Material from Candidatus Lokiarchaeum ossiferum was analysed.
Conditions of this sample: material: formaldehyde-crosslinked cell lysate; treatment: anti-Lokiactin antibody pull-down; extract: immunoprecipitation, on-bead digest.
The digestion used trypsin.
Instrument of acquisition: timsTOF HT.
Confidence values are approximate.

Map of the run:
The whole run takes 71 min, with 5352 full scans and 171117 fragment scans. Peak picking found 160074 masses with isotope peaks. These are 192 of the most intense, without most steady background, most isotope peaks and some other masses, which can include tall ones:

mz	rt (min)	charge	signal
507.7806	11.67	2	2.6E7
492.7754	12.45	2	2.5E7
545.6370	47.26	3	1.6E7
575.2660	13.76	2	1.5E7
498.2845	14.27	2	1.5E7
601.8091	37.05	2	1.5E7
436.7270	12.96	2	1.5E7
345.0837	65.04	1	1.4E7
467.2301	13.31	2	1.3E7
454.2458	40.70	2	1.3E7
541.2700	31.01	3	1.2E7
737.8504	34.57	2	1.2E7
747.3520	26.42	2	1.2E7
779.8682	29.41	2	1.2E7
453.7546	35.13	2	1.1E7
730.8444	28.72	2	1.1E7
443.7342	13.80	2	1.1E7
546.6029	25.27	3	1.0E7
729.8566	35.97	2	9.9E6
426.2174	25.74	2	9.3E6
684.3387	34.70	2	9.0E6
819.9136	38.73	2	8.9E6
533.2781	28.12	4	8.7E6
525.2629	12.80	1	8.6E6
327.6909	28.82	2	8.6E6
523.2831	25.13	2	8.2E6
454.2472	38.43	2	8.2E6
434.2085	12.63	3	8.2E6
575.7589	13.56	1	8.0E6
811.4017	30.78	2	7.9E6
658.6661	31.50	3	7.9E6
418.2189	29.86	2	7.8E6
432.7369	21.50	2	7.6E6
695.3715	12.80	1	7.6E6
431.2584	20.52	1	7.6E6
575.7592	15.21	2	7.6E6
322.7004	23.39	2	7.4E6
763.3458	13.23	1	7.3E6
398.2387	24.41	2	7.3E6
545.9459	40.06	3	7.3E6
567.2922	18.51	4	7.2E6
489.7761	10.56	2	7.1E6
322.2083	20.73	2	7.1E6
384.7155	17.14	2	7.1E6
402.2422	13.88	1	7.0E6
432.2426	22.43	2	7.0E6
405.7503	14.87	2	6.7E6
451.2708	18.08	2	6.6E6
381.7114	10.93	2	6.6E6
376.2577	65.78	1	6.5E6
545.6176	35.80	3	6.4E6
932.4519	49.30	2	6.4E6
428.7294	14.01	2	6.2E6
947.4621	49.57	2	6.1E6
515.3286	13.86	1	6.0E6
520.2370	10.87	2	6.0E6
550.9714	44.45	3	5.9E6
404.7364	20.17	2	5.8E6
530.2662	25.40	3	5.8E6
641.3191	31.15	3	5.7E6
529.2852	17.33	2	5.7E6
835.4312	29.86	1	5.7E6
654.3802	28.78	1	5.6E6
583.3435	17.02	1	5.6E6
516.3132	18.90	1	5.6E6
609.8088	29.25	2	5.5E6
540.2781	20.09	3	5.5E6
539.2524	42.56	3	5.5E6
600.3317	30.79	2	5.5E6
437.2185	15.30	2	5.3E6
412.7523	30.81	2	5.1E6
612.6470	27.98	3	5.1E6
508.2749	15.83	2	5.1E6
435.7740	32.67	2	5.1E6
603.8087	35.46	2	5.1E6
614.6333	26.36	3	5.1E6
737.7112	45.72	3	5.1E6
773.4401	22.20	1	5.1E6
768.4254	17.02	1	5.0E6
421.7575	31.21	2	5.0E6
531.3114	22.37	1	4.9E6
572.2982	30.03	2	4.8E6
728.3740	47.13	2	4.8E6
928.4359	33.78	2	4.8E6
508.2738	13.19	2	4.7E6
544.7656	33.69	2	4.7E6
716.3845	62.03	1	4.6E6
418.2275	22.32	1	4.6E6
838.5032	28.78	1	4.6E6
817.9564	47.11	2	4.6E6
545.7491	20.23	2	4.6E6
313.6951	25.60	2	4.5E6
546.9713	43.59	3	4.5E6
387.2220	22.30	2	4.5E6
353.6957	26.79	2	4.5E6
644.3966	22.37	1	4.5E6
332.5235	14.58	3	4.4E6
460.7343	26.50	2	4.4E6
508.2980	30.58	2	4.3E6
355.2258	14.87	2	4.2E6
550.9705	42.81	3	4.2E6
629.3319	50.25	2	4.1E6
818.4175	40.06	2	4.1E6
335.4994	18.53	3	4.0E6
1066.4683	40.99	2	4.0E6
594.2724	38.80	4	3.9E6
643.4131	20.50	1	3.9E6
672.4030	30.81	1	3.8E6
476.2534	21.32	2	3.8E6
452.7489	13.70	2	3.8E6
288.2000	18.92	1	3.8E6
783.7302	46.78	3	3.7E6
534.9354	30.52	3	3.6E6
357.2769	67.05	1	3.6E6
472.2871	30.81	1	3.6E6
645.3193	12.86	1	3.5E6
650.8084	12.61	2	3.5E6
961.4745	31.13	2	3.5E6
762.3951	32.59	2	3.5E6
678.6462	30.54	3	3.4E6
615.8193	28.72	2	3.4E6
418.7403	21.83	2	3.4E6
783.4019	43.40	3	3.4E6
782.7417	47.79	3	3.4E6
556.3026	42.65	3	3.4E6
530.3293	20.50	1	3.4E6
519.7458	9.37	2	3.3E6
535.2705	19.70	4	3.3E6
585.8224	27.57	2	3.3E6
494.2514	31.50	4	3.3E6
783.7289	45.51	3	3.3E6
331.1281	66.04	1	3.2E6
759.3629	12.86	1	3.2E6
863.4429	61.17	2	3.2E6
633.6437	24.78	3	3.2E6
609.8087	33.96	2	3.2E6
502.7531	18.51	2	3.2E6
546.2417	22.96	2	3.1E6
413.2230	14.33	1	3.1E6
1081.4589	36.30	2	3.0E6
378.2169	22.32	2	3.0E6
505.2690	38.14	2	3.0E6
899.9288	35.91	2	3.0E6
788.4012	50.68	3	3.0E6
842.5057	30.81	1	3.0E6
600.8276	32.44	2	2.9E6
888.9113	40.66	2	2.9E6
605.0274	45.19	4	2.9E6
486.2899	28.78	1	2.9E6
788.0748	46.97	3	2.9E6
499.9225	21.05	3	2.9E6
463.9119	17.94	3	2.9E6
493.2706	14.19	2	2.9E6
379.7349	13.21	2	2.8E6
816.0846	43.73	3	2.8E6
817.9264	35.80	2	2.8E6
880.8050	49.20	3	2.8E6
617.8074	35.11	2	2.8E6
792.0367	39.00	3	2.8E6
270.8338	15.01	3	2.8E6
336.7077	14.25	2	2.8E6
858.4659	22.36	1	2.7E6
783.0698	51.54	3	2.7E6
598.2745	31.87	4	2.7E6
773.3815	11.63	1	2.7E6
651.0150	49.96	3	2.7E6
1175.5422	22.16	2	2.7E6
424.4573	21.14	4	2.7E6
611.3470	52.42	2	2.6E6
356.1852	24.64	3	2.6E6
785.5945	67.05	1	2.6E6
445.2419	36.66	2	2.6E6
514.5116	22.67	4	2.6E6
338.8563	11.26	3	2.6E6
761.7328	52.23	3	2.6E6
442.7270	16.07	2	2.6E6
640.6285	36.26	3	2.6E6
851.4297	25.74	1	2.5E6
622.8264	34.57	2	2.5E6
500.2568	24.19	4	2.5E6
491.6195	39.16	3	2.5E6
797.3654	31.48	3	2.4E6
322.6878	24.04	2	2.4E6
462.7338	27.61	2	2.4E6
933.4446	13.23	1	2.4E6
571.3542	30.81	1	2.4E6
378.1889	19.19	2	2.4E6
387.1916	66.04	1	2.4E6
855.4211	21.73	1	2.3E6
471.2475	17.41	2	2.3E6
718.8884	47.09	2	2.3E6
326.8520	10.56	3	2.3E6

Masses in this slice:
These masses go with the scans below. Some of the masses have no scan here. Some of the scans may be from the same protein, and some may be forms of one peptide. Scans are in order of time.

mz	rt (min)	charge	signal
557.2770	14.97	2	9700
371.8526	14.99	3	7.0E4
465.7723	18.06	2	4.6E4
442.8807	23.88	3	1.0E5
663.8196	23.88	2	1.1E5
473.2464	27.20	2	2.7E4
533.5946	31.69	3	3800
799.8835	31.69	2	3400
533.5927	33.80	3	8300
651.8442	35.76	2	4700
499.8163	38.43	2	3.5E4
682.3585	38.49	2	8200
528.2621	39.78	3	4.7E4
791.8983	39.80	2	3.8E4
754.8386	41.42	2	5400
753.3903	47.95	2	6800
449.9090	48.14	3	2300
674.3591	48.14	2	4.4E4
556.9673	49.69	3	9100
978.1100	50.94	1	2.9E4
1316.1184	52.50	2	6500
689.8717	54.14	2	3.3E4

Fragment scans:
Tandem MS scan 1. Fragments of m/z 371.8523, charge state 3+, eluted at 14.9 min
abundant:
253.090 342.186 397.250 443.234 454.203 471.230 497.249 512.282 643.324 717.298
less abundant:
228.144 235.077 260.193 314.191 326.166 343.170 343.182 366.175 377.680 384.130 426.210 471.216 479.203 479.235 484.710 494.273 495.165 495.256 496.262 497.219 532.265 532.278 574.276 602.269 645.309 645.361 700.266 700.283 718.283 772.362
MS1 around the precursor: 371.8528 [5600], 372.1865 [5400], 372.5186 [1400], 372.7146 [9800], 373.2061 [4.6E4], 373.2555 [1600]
Fragment annotation: y2 (260.19) | y3 (397.25) | y4 (512.28) | y5 (643.32) | y6 (772.36) | y8^2+ (479.24) | b2 (228.14) | b3 (342.19) | b4 (471.23) | b5 (602.27) | b6 (717.30) | y4-18 (494.27) | y4-17 (495.26) | y6-18^2+ (377.68) | b4-17 (454.20) | b6-17 (700.27) | a3 (314.19) | a4 (443.23) | a5 (574.28) | p-17^3+ (366.18) | internal DH (253.09) | internal MDH (384.13)
Rank 1: RANEMDHLK
Posterior probability: 0.99
Source protein: Uncharacterized protein (NEF87_004051, A0ABY6HWK5)

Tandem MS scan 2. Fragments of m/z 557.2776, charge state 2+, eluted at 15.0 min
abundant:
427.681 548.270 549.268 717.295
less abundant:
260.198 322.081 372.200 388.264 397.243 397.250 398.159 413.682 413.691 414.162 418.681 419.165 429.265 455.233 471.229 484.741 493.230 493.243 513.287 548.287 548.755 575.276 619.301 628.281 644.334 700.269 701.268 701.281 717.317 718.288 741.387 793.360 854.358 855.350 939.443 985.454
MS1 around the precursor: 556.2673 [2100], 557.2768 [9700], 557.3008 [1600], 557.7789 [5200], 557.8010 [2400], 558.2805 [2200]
The same neutral mass as scan 1, at another charge and at about the same time. The peaks in common include scan 1's b4, b6, y2 and y3.
Fragment annotation: y2 (260.20) | y3 (397.25) | b4 (471.23) | b6 (717.30) | b7 (854.36) | b7^2+ (427.68) | y8-18 (939.44) | b6-17 (700.27) | b7-18^2+ (418.68) | b7-17^2+ (419.17) | p-18^2+ (548.27) | p-17^2+ (548.76)
Rank 1: RANEMDHLK
Posterior probability: 0.80
Source protein: Uncharacterized protein (NEF87_004051, A0ABY6HWK5), if the peptide is right

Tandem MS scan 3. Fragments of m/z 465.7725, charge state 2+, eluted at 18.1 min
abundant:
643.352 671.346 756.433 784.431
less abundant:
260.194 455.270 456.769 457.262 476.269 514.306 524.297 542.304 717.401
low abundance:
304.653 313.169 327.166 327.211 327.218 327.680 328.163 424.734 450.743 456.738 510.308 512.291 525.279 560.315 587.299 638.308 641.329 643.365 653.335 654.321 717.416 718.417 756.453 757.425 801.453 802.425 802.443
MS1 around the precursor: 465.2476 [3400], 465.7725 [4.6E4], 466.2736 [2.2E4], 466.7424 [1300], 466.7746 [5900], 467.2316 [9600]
Fragment annotation: y2 (260.19) | y4 (476.27) | y6 (717.42) | b3 (327.21) | b4 (455.27) | b5 (542.30) | b6 (671.35) | b7 (784.43) | y5-17 (587.30) | b5-18 (524.30) | b5-17 (525.28) | b6-18 (653.34) | b6-17 (654.32) | b6-18^2+ (327.17) | a5 (514.31) | a6 (643.35) | a7 (756.43) | p-18^2+ (456.77) | p-17^2+ (457.26)
Rank 1: GRLQSELK
Posterior probability: 0.99

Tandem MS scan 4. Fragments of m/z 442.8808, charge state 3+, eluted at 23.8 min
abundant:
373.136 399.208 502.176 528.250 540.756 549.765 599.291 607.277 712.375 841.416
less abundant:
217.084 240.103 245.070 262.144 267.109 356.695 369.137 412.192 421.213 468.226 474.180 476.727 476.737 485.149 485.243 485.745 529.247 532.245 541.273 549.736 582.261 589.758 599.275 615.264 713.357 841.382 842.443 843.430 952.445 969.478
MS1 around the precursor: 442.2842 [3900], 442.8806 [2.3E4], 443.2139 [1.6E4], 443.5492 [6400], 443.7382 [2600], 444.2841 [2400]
Fragment annotation: y3 (399.21) | y4 (528.25) | y5 (599.29) | y6 (712.38) | y6^2+ (356.70) | y7 (841.42) | y7^2+ (421.21) | y8 (969.48) | y8^2+ (485.24) | y9^2+ (549.77) | y10^2+ (607.28) | b5 (615.26) | y5-17 (582.26) | y8-17 (952.45) | y8-17^2+ (476.73) | y9-18^2+ (540.76) | internal EH (267.11) | internal DEQ (373.14) | internal DEQE (502.18)
Rank 1: IDEQELAEHSR
Posterior probability: 0.99
Source protein: Uncharacterized protein (NEF87_004051, A0ABY6HWK5)

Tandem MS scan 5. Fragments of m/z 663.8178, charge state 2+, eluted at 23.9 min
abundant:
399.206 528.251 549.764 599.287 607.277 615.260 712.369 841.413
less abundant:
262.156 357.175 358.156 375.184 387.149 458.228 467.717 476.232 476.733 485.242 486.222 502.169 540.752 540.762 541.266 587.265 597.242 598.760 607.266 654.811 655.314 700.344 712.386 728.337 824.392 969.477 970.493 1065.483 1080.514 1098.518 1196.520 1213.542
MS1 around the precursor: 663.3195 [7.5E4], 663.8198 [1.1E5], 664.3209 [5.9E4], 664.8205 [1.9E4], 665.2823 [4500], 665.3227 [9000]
The same neutral mass as scan 4, at another charge and at about the same time. The peaks in common include that scan's y4, y5, y6, y7, y8, y8^2+, y9^2+ and y10^2+.
Fragment annotation: y2 (262.16) | y3 (399.21) | y4 (528.25) | y5 (599.29) | y6 (712.37) | y7 (841.41) | y8 (969.48) | y8^2+ (485.24) | y9 (1098.52) | y9^2+ (549.76) | y10 (1213.54) | y10^2+ (607.28) | b3 (358.16) | b4 (486.22) | b5 (615.26) | b6 (728.34) | b9 (1065.48) | y7-17 (824.39) | y8-18^2+ (476.23) | y8-17^2+ (476.73) | y9-18 (1080.51) | y9-18^2+ (540.75) | y10-17 (1196.52) | y10-17^2+ (598.76) | b5-18 (597.24) | a5 (587.27) | p-18^2+ (654.81) | p-17^2+ (655.31) | internal EQE (387.15)
Rank 1: IDEQELAEHSR
Posterior probability: 0.99
Source protein: Uncharacterized protein (NEF87_004051, A0ABY6HWK5)

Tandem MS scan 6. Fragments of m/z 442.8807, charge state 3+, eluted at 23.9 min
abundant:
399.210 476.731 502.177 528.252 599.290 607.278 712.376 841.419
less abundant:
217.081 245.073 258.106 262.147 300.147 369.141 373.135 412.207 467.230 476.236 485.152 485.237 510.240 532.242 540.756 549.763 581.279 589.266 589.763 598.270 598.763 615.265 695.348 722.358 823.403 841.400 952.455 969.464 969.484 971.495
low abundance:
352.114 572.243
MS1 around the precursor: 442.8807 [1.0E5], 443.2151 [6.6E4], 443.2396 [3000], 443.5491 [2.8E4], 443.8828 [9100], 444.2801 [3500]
Same precursor as scan 4 and at about the same time. Shared peaks include that scan's y4, y5, y6, y7, y8, y8^2+, y9^2+ and y10^2+.
Fragment annotation: y2 (262.15) | y3 (399.21) | y4 (528.25) | y5 (599.29) | y5^2+ (300.15) | y6 (712.38) | y7 (841.42) | y8 (969.48) | y8^2+ (485.24) | y9^2+ (549.76) | y10^2+ (607.28) | b5 (615.27) | y4-18 (510.24) | y5-18 (581.28) | y6-17 (695.35) | y7-18 (823.40) | y7-18^2+ (412.21) | y8-17 (952.46) | y8-18^2+ (476.24) | y8-17^2+ (476.73) | y9-18^2+ (540.76) | y10-18^2+ (598.27) | y10-17^2+ (598.76) | internal DEQ (373.14) | internal DEQE (502.18)
Rank 1: IDEQELAEHSR
Posterior probability: 0.99
Source protein: Uncharacterized protein (NEF87_004051, A0ABY6HWK5)

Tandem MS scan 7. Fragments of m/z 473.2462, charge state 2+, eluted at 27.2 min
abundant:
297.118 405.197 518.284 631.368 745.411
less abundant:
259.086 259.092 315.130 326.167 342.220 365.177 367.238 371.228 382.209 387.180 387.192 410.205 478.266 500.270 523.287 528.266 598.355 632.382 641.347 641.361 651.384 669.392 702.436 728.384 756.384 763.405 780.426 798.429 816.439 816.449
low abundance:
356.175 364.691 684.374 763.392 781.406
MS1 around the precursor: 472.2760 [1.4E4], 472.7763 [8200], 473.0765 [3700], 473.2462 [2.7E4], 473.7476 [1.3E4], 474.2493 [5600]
Fragment annotation: y3 (405.20) | y4 (518.28) | y5 (631.37) | y6 (745.41) | y7 (816.45) | b3 (315.13) | b6 (669.39) | b7 (798.43) | y2-18 (259.09) | y3-18 (387.19) | y4-18 (500.27) | y6-17 (728.38) | y6-17^2+ (364.69) | b3-18 (297.12) | b4-18 (410.21) | b5-18 (523.29) | b6-18 (651.38) | b7-18 (780.43) | b7-17 (781.41) | internal LKE (371.23)
Rank 1: EANLLKEE
Posterior probability: 0.99
Source protein: Uncharacterized protein (NEF87_004051, A0ABY6HWK5)

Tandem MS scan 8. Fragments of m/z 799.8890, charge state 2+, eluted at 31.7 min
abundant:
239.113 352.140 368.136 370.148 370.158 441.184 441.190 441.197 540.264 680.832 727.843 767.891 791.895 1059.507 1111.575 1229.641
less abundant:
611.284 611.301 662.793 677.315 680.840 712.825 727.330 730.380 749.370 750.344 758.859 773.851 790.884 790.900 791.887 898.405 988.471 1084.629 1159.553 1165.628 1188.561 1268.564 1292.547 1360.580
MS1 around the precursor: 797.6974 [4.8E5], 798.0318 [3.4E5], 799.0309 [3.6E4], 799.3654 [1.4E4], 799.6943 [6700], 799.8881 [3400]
Fragment annotation: y6 (730.38) | y8 (988.47) | y9 (1059.51) | y11 (1229.64) | y12^2+ (680.83) | y13^2+ (749.37) | b2 (239.11) | b3 (370.16) | b4 (441.19) | b5 (540.26) | b6 (611.30) | b3-18 (352.14) | p-64^2+ (767.89) | p-18^2+ (790.88)
Rank 1: THMAVAEELM(+15.99)HSVK
Posterior probability: 0.99
Source protein: Uncharacterized protein (NEF87_004051, A0ABY6HWK5)

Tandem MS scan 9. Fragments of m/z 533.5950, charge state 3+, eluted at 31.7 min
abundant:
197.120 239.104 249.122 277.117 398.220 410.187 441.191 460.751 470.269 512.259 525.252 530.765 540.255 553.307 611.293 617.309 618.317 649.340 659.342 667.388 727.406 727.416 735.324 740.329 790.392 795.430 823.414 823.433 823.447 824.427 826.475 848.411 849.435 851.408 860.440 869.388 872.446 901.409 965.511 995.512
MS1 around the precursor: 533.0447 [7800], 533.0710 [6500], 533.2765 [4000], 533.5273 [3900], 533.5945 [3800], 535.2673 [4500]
The same neutral mass as scan 8, in a different charge state and at about the same time. Recurring here: scan 8's b4, b5 and b6.
Fragment annotation: y4 (470.27) | y5 (617.31) | b4 (441.19) | b5 (540.26) | b6 (611.29) | b7 (740.33) | b8 (869.39) | y5-64 (553.31) | y7-64 (795.43) | y9-64 (995.51) | a5 (512.26)
Rank 1: THMAVAEELM(+15.99)HSVK
Posterior probability: 0.98
Source protein: Uncharacterized protein (NEF87_004051, A0ABY6HWK5)

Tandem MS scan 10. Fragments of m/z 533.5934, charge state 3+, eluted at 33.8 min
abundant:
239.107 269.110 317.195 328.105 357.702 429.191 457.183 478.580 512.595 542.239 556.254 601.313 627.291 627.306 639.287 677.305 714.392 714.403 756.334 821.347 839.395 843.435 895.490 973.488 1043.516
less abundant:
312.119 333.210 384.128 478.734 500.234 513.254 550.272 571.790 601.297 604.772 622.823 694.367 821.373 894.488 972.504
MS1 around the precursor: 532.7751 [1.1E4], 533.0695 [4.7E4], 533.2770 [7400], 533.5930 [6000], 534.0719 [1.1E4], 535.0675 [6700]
Fragment annotation: y3 (333.21) | y5 (601.31) | y6 (714.39) | y6^2+ (357.70) | y7 (843.44) | y9 (1043.52) | y10^2+ (571.79) | b4 (457.18) | b5 (556.25) | b6 (627.29) | b7 (756.33) | b12^2+ (677.31) | y9-18^2+ (513.25) | b8-64 (821.37) | a4 (429.19)
Rank 1: THM(+15.99)AVAEELMHSVK
Posterior probability: 0.98
Source protein: Uncharacterized protein (NEF87_004051, A0ABY6HWK5)

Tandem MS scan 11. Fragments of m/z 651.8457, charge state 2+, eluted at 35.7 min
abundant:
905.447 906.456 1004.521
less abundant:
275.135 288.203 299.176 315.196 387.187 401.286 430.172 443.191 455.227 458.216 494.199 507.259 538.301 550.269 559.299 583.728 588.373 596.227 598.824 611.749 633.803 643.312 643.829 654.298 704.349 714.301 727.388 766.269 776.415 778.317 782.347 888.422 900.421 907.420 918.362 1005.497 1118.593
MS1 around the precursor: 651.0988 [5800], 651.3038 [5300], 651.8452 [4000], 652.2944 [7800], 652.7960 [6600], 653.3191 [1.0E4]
Fragment annotation: y2 (288.20) | y3 (401.29) | y6 (776.42) | y7 (905.45) | y8 (1004.52) | y9^2+ (559.30) | b3 (299.18) | y7-17 (888.42)
Rank 1: NAIVEC(+57.02)NTIIR
Posterior probability: 0.99
Source protein: 2,3,4,5-tetrahydropyridine-2,6-dicarboxylate N-acetyltransferase (NEF87_003613, A0ABY6HVG8)

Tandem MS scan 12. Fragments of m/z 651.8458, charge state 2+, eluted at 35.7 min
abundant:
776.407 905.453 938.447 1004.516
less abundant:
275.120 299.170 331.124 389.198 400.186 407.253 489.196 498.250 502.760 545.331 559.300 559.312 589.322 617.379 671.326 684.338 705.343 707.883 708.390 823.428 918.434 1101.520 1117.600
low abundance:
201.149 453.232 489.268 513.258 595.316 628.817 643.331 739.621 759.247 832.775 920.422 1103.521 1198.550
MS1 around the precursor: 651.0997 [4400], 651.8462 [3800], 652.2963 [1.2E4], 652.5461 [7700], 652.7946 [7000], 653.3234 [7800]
Same precursor as scan 11 and at about the same time. Recurring here: that scan's b3, y6, y7, y8 and y9^2+.
Fragment annotation: y6 (776.41) | y7 (905.45) | y7^2+ (453.23) | y8 (1004.52) | y8^2+ (502.76) | y9 (1117.60) | y9^2+ (559.30) | b3 (299.17) | p-17^2+ (643.33)
Rank 1: NAIVEC(+57.02)NTIIR
Posterior probability: 0.90
Source protein: 2,3,4,5-tetrahydropyridine-2,6-dicarboxylate N-acetyltransferase (NEF87_003613, A0ABY6HVG8)

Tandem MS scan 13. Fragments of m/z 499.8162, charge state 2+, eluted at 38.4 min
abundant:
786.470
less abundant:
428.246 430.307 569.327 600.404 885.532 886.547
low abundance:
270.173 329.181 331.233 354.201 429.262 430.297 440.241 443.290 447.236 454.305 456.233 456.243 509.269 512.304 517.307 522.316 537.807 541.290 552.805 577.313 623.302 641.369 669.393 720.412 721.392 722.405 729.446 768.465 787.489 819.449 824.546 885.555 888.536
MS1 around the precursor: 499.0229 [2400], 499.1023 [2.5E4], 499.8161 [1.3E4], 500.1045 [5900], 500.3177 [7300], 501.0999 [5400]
Fragment annotation: y3 (331.23) | y6 (600.40) | y7 (729.45) | y8 (786.47) | y9 (885.53) | b5 (456.24) | b6 (569.33) | y8-18 (768.47) | a5 (428.25)
Rank 1: IVGEGIVLAK
Posterior probability: 0.99
Source protein: Uncharacterized protein (NEF87_004051, A0ABY6HWK5)

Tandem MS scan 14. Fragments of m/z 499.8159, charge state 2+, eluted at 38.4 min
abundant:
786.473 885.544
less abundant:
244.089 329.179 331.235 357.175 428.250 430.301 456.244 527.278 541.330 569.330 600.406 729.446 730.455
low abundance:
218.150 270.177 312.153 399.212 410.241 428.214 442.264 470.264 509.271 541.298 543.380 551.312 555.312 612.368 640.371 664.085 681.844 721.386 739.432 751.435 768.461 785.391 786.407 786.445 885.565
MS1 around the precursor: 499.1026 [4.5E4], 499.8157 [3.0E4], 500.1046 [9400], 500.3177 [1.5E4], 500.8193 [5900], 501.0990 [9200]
Same precursor as scan 13 and at about the same time. The peaks in common include scan 13's b5, b6, y3, y6, y7, y8 and y9.
Fragment annotation: y2 (218.15) | y3 (331.24) | y4 (430.30) | y5 (543.38) | y6 (600.41) | y7 (729.45) | y8 (786.47) | y9 (885.54) | b3 (270.18) | b5 (456.24) | b6 (569.33) | y8-18 (768.46) | b6-18 (551.31) | a5 (428.25) | a6 (541.33) | internal GEGI (357.18)
Rank 1: IVGEGIVLAK
Posterior probability: 0.99
Source protein: Uncharacterized protein (NEF87_004051, A0ABY6HWK5)

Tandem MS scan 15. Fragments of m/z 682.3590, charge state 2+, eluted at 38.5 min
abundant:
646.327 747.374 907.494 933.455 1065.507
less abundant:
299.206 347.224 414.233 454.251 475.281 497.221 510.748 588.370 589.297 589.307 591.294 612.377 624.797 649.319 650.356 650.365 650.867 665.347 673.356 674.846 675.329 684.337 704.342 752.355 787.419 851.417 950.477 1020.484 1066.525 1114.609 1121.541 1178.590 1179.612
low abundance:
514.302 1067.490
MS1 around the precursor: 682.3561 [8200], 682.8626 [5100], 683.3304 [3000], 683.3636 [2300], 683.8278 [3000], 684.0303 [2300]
Fragment annotation: y6 (752.36) | y7 (851.42) | y8 (950.48) | y9 (1065.51) | y10 (1178.59) | b3 (299.21) | b4 (414.23) | b6 (612.38) | y7-64 (787.42) | y8-17 (933.46) | p-64^2+ (650.36) | p-18^2+ (673.36)
Rank 1: GKLDVVEELM(+15.99)SK
Posterior probability: 0.90
Source protein: Uncharacterized protein (NEF87_004051, A0ABY6HWK5)

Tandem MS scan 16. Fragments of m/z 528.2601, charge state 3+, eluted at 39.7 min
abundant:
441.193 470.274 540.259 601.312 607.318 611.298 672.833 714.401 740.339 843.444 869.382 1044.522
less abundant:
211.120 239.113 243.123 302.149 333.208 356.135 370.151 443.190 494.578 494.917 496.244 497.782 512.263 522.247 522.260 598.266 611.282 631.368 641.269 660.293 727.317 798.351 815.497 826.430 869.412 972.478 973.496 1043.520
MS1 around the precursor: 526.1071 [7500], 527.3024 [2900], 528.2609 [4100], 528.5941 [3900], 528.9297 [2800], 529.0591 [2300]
Relative to scan 10, this peptide measures about 16.00 Da lighter. Shared peaks include scan 10's y3, y5, y6, y7 and y9. Shifted by that mass: that scan's b4 to 441.19, b5 to 540.26, b6 to 611.30, b7 to 740.34.
Fragment annotation: y3 (333.21) | y4 (470.27) | y5 (601.31) | y6 (714.40) | y7 (843.44) | y8 (972.48) | y9 (1043.52) | y9^2+ (522.26) | y11^2+ (607.32) | y12^2+ (672.83) | y13^3+ (494.58) | b2 (239.11) | b3 (370.15) | b4 (441.19) | b5 (540.26) | b6 (611.30) | b7 (740.34) | b8 (869.38) | b5-18 (522.25) | b12-18^2+ (660.29) | a2 (211.12) | a5 (512.26) | internal MHS (356.14) | y13^3+ 13C (494.92)
Rank 1: THMAVAEELMHSVK
Posterior probability: 0.99
Source protein: Uncharacterized protein (NEF87_004051, A0ABY6HWK5)

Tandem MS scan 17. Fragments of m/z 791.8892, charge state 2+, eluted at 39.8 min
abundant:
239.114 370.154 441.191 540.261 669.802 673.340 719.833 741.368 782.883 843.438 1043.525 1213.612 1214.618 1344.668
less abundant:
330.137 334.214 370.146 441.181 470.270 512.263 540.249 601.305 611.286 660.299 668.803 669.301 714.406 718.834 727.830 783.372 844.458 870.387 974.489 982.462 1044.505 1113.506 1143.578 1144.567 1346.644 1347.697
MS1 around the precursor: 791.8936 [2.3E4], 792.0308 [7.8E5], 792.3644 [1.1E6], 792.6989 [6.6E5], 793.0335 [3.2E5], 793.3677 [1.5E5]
Same neutral mass as scan 16, in a different charge state and at about the same time. Recurring here: scan 16's b4, b5, b6, y4, y5, y6, y7 and y9.
Fragment annotation: y4 (470.27) | y5 (601.31) | y6 (714.41) | y7 (843.44) | y9 (1043.53) | y11 (1213.61) | y12 (1344.67) | y13^2+ (741.37) | b2 (239.11) | b3 (370.15) | b4 (441.19) | b5 (540.26) | b6 (611.29) | b9 (982.46) | b10 (1113.51) | b12^2+ (669.30) | b13^2+ (718.83) | b12-18^2+ (660.30) | a5 (512.26) | p-18^2+ (782.88) | p-17^2+ (783.37) | y11 13C (1214.62)
Rank 1: THMAVAEELMHSVK
Posterior probability: 0.99
Source protein: Uncharacterized protein (NEF87_004051, A0ABY6HWK5)

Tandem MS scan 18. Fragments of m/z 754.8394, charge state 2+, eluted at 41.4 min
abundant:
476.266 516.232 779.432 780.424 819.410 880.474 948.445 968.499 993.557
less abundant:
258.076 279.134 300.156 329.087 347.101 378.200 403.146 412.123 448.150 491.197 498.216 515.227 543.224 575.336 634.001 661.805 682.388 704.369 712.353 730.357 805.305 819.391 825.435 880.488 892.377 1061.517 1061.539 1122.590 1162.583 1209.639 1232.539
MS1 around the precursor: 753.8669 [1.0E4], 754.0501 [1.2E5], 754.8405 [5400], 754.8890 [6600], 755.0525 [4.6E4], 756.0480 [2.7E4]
Fragment annotation: y4 (476.27) | y5 (575.34) | y6 (704.37) | y7 (819.41) | y8 (948.45) | y9 (1061.54) | y10 (1162.58) | y11^2+ (661.81) | b3 (347.10) | b4 (448.15) | b7 (805.31) | b3-18 (329.09) | b5-18 (543.22)
Rank 1: EGC(+57.02)TIEDEVMIGR
Posterior probability: 0.99
Source protein: 2,3,4,5-tetrahydropyridine-2,6-dicarboxylate N-acetyltransferase (NEF87_003613, A0ABY6HVG8)

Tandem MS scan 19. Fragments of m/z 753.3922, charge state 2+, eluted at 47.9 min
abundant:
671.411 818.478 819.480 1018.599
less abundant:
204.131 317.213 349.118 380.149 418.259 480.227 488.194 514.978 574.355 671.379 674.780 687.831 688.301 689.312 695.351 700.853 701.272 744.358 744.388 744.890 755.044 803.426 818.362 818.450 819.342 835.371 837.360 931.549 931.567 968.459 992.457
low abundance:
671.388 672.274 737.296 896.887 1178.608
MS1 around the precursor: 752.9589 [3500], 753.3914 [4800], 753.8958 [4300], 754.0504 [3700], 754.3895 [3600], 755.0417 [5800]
Fragment annotation: y2 (204.13) | y3 (317.21) | y4 (418.26) | y6 (574.36) | y7 (671.41) | y8 (818.48) | y9 (931.57) | y10 (1018.60) | y11 (1178.61) | b5 (488.19) | b7 (688.30) | b8 (835.37) | y14-17^2+ (695.35) | b8-17 (818.36) | p-18^2+ (744.39) | p-17^2+ (744.89) | y8 13C (819.48)
Rank 1: VGGNC(+57.02)SIFPGVTIGK
Posterior probability: 0.99
Source protein: 2,3,4,5-tetrahydropyridine-2,6-dicarboxylate N-acetyltransferase (NEF87_003613, A0ABY6HVG8)

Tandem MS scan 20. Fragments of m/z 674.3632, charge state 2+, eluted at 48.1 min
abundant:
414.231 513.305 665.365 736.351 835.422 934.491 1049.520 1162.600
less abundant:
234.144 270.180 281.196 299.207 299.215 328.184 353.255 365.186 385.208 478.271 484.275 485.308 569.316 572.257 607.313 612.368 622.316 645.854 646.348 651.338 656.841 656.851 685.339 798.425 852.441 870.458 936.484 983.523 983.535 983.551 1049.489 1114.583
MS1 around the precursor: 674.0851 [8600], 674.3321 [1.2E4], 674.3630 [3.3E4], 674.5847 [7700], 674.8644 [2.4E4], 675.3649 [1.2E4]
Compared with scan 15, the neutral mass is about 15.99 Da lighter. Shared peaks include scan 15's b3, b4 and b6. Shifted by that mass: that scan's y6 to 736.35, y7 to 835.42, y8 to 934.49, y9 to 1049.52, y10 to 1162.60.
Fragment annotation: y2 (234.14) | y3 (365.19) | y4 (478.27) | y5 (607.31) | y6 (736.35) | y7 (835.42) | y8 (934.49) | y9 (1049.52) | y10 (1162.60) | y11^2+ (645.85) | b3 (299.21) | b4 (414.23) | b5 (513.31) | b6 (612.37) | b8 (870.46) | b9 (983.54) | b10 (1114.58) | b3-18 (281.20) | b8-18 (852.44) | a5 (485.31) | p-18^2+ (665.37) | internal LDV (328.18)
Rank 1: GKLDVVEELMSK
Posterior probability: 0.99
Source protein: Uncharacterized protein (NEF87_004051, A0ABY6HWK5)

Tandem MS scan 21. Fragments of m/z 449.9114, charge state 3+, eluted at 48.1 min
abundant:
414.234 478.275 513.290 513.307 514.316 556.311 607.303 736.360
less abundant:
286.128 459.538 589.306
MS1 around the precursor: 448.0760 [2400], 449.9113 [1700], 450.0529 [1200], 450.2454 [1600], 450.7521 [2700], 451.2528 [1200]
Same neutral mass as scan 20, at another charge and at about the same time. Recurring here: that scan's b4, b5, y4, y5 and y6.
Fragment annotation: y4 (478.28) | y5 (607.30) | y6 (736.36) | b4 (414.23) | b5 (513.31) | y5-18 (589.31)
Rank 1: GKLDVVEELMSK
Posterior probability: 0.90
Source protein: Uncharacterized protein (NEF87_004051, A0ABY6HWK5)

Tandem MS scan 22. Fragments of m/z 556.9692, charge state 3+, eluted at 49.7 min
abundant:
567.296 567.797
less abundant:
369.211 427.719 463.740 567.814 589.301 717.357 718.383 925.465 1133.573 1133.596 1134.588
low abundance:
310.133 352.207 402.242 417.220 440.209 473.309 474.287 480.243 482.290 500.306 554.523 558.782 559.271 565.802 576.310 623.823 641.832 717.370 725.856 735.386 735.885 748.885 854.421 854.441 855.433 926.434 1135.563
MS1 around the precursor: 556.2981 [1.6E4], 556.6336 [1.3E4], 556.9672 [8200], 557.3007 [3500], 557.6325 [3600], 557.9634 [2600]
Fragment annotation: no assignments
Rank 1: no reliable match

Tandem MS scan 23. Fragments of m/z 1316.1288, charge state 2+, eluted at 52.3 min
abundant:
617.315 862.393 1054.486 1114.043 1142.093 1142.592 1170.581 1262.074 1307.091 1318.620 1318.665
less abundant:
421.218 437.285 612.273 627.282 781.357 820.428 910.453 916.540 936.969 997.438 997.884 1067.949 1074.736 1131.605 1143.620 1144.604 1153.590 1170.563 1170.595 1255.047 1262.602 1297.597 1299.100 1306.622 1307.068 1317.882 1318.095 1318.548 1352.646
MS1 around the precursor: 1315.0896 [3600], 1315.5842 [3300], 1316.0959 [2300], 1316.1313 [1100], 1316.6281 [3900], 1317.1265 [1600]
Fragment annotation: no assignments
Rank 1: unknown

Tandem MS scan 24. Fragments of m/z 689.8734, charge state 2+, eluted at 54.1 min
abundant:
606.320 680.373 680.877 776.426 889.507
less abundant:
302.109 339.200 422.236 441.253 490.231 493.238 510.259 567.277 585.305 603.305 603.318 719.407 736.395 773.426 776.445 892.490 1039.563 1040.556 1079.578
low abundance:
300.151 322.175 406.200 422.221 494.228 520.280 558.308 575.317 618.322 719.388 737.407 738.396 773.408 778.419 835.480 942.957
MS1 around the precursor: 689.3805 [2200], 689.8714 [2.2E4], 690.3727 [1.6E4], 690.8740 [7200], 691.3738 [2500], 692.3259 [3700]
Fragment annotation: y4 (422.24) | y7 (736.40) | y8 (835.48) | y9 (892.49) | y10 (1039.56) | y10^2+ (520.28) | b3 (339.20) | b3-17 (322.18) | b7-18 (738.40) | p-18^2+ (680.37) | p-17^2+ (680.88)
Rank 1: QPIFGVNSIFAGK as its M+1 isotope
Posterior probability: 0.70
Source protein: 2,3,4,5-tetrahydropyridine-2,6-dicarboxylate N-acetyltransferase (NEF87_003613, A0ABY6HVG8), if the peptide is right

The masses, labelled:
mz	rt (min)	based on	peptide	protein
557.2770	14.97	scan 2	RANEMDHLK (uncertain)	Uncharacterized protein (A0ABY6HWK5), if the peptide is right
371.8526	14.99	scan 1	RANEMDHLK	Uncharacterized protein (A0ABY6HWK5)
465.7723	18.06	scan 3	GRLQSELK	-
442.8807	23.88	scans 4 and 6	IDEQELAEHSR	Uncharacterized protein (A0ABY6HWK5)
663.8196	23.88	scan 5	IDEQELAEHSR	Uncharacterized protein (A0ABY6HWK5)
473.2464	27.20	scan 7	EANLLKEE	Uncharacterized protein (A0ABY6HWK5)
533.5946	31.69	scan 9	THMAVAEELM(+15.99)HSVK	Uncharacterized protein (A0ABY6HWK5)
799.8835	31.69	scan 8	THMAVAEELM(+15.99)HSVK	Uncharacterized protein (A0ABY6HWK5)
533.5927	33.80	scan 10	THM(+15.99)AVAEELMHSVK	Uncharacterized protein (A0ABY6HWK5)
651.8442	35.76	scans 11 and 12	NAIVEC(+57.02)NTIIR	2,3,4,5-tetrahydropyridine-2,6-dicarboxylate N-acetyltransferase (A0ABY6HVG8)
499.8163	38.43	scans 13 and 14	IVGEGIVLAK	Uncharacterized protein (A0ABY6HWK5)
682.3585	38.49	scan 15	GKLDVVEELM(+15.99)SK	Uncharacterized protein (A0ABY6HWK5)
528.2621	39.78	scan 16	THMAVAEELMHSVK	Uncharacterized protein (A0ABY6HWK5)
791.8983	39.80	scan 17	THMAVAEELMHSVK	Uncharacterized protein (A0ABY6HWK5)
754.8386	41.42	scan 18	EGC(+57.02)TIEDEVMIGR	2,3,4,5-tetrahydropyridine-2,6-dicarboxylate N-acetyltransferase (A0ABY6HVG8)
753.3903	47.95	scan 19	VGGNC(+57.02)SIFPGVTIGK	2,3,4,5-tetrahydropyridine-2,6-dicarboxylate N-acetyltransferase (A0ABY6HVG8)
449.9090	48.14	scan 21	GKLDVVEELMSK	Uncharacterized protein (A0ABY6HWK5)
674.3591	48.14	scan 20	GKLDVVEELMSK	Uncharacterized protein (A0ABY6HWK5)
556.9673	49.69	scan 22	unknown	-
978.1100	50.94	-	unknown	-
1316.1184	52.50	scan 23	unknown	-
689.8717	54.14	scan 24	QPIFGVNSIFAGK as its M+1 isotope (uncertain)	2,3,4,5-tetrahydropyridine-2,6-dicarboxylate N-acetyltransferase (A0ABY6HVG8), if the peptide is right

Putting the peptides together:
- Scans 1, 4, 5, 6, 7, 8, 9, 10, 13, 14, 15, 16, 17, 20 and 21: 6 peptides of Uncharacterized protein (NEF87_004051, A0ABY6HWK5). These scans cover residues 377-399, 431-463 and 481-488 of its 488 residues. Scan 2 may belong here too.
- Scans 11, 12, 18 and 19: 3 peptides of 2,3,4,5-tetrahydropyridine-2,6-dicarboxylate N-acetyltransferase (NEF87_003613, A0ABY6HVG8). These scans cover residues 72-95 and 148-162 of its 215 residues. Scan 24 may belong here too.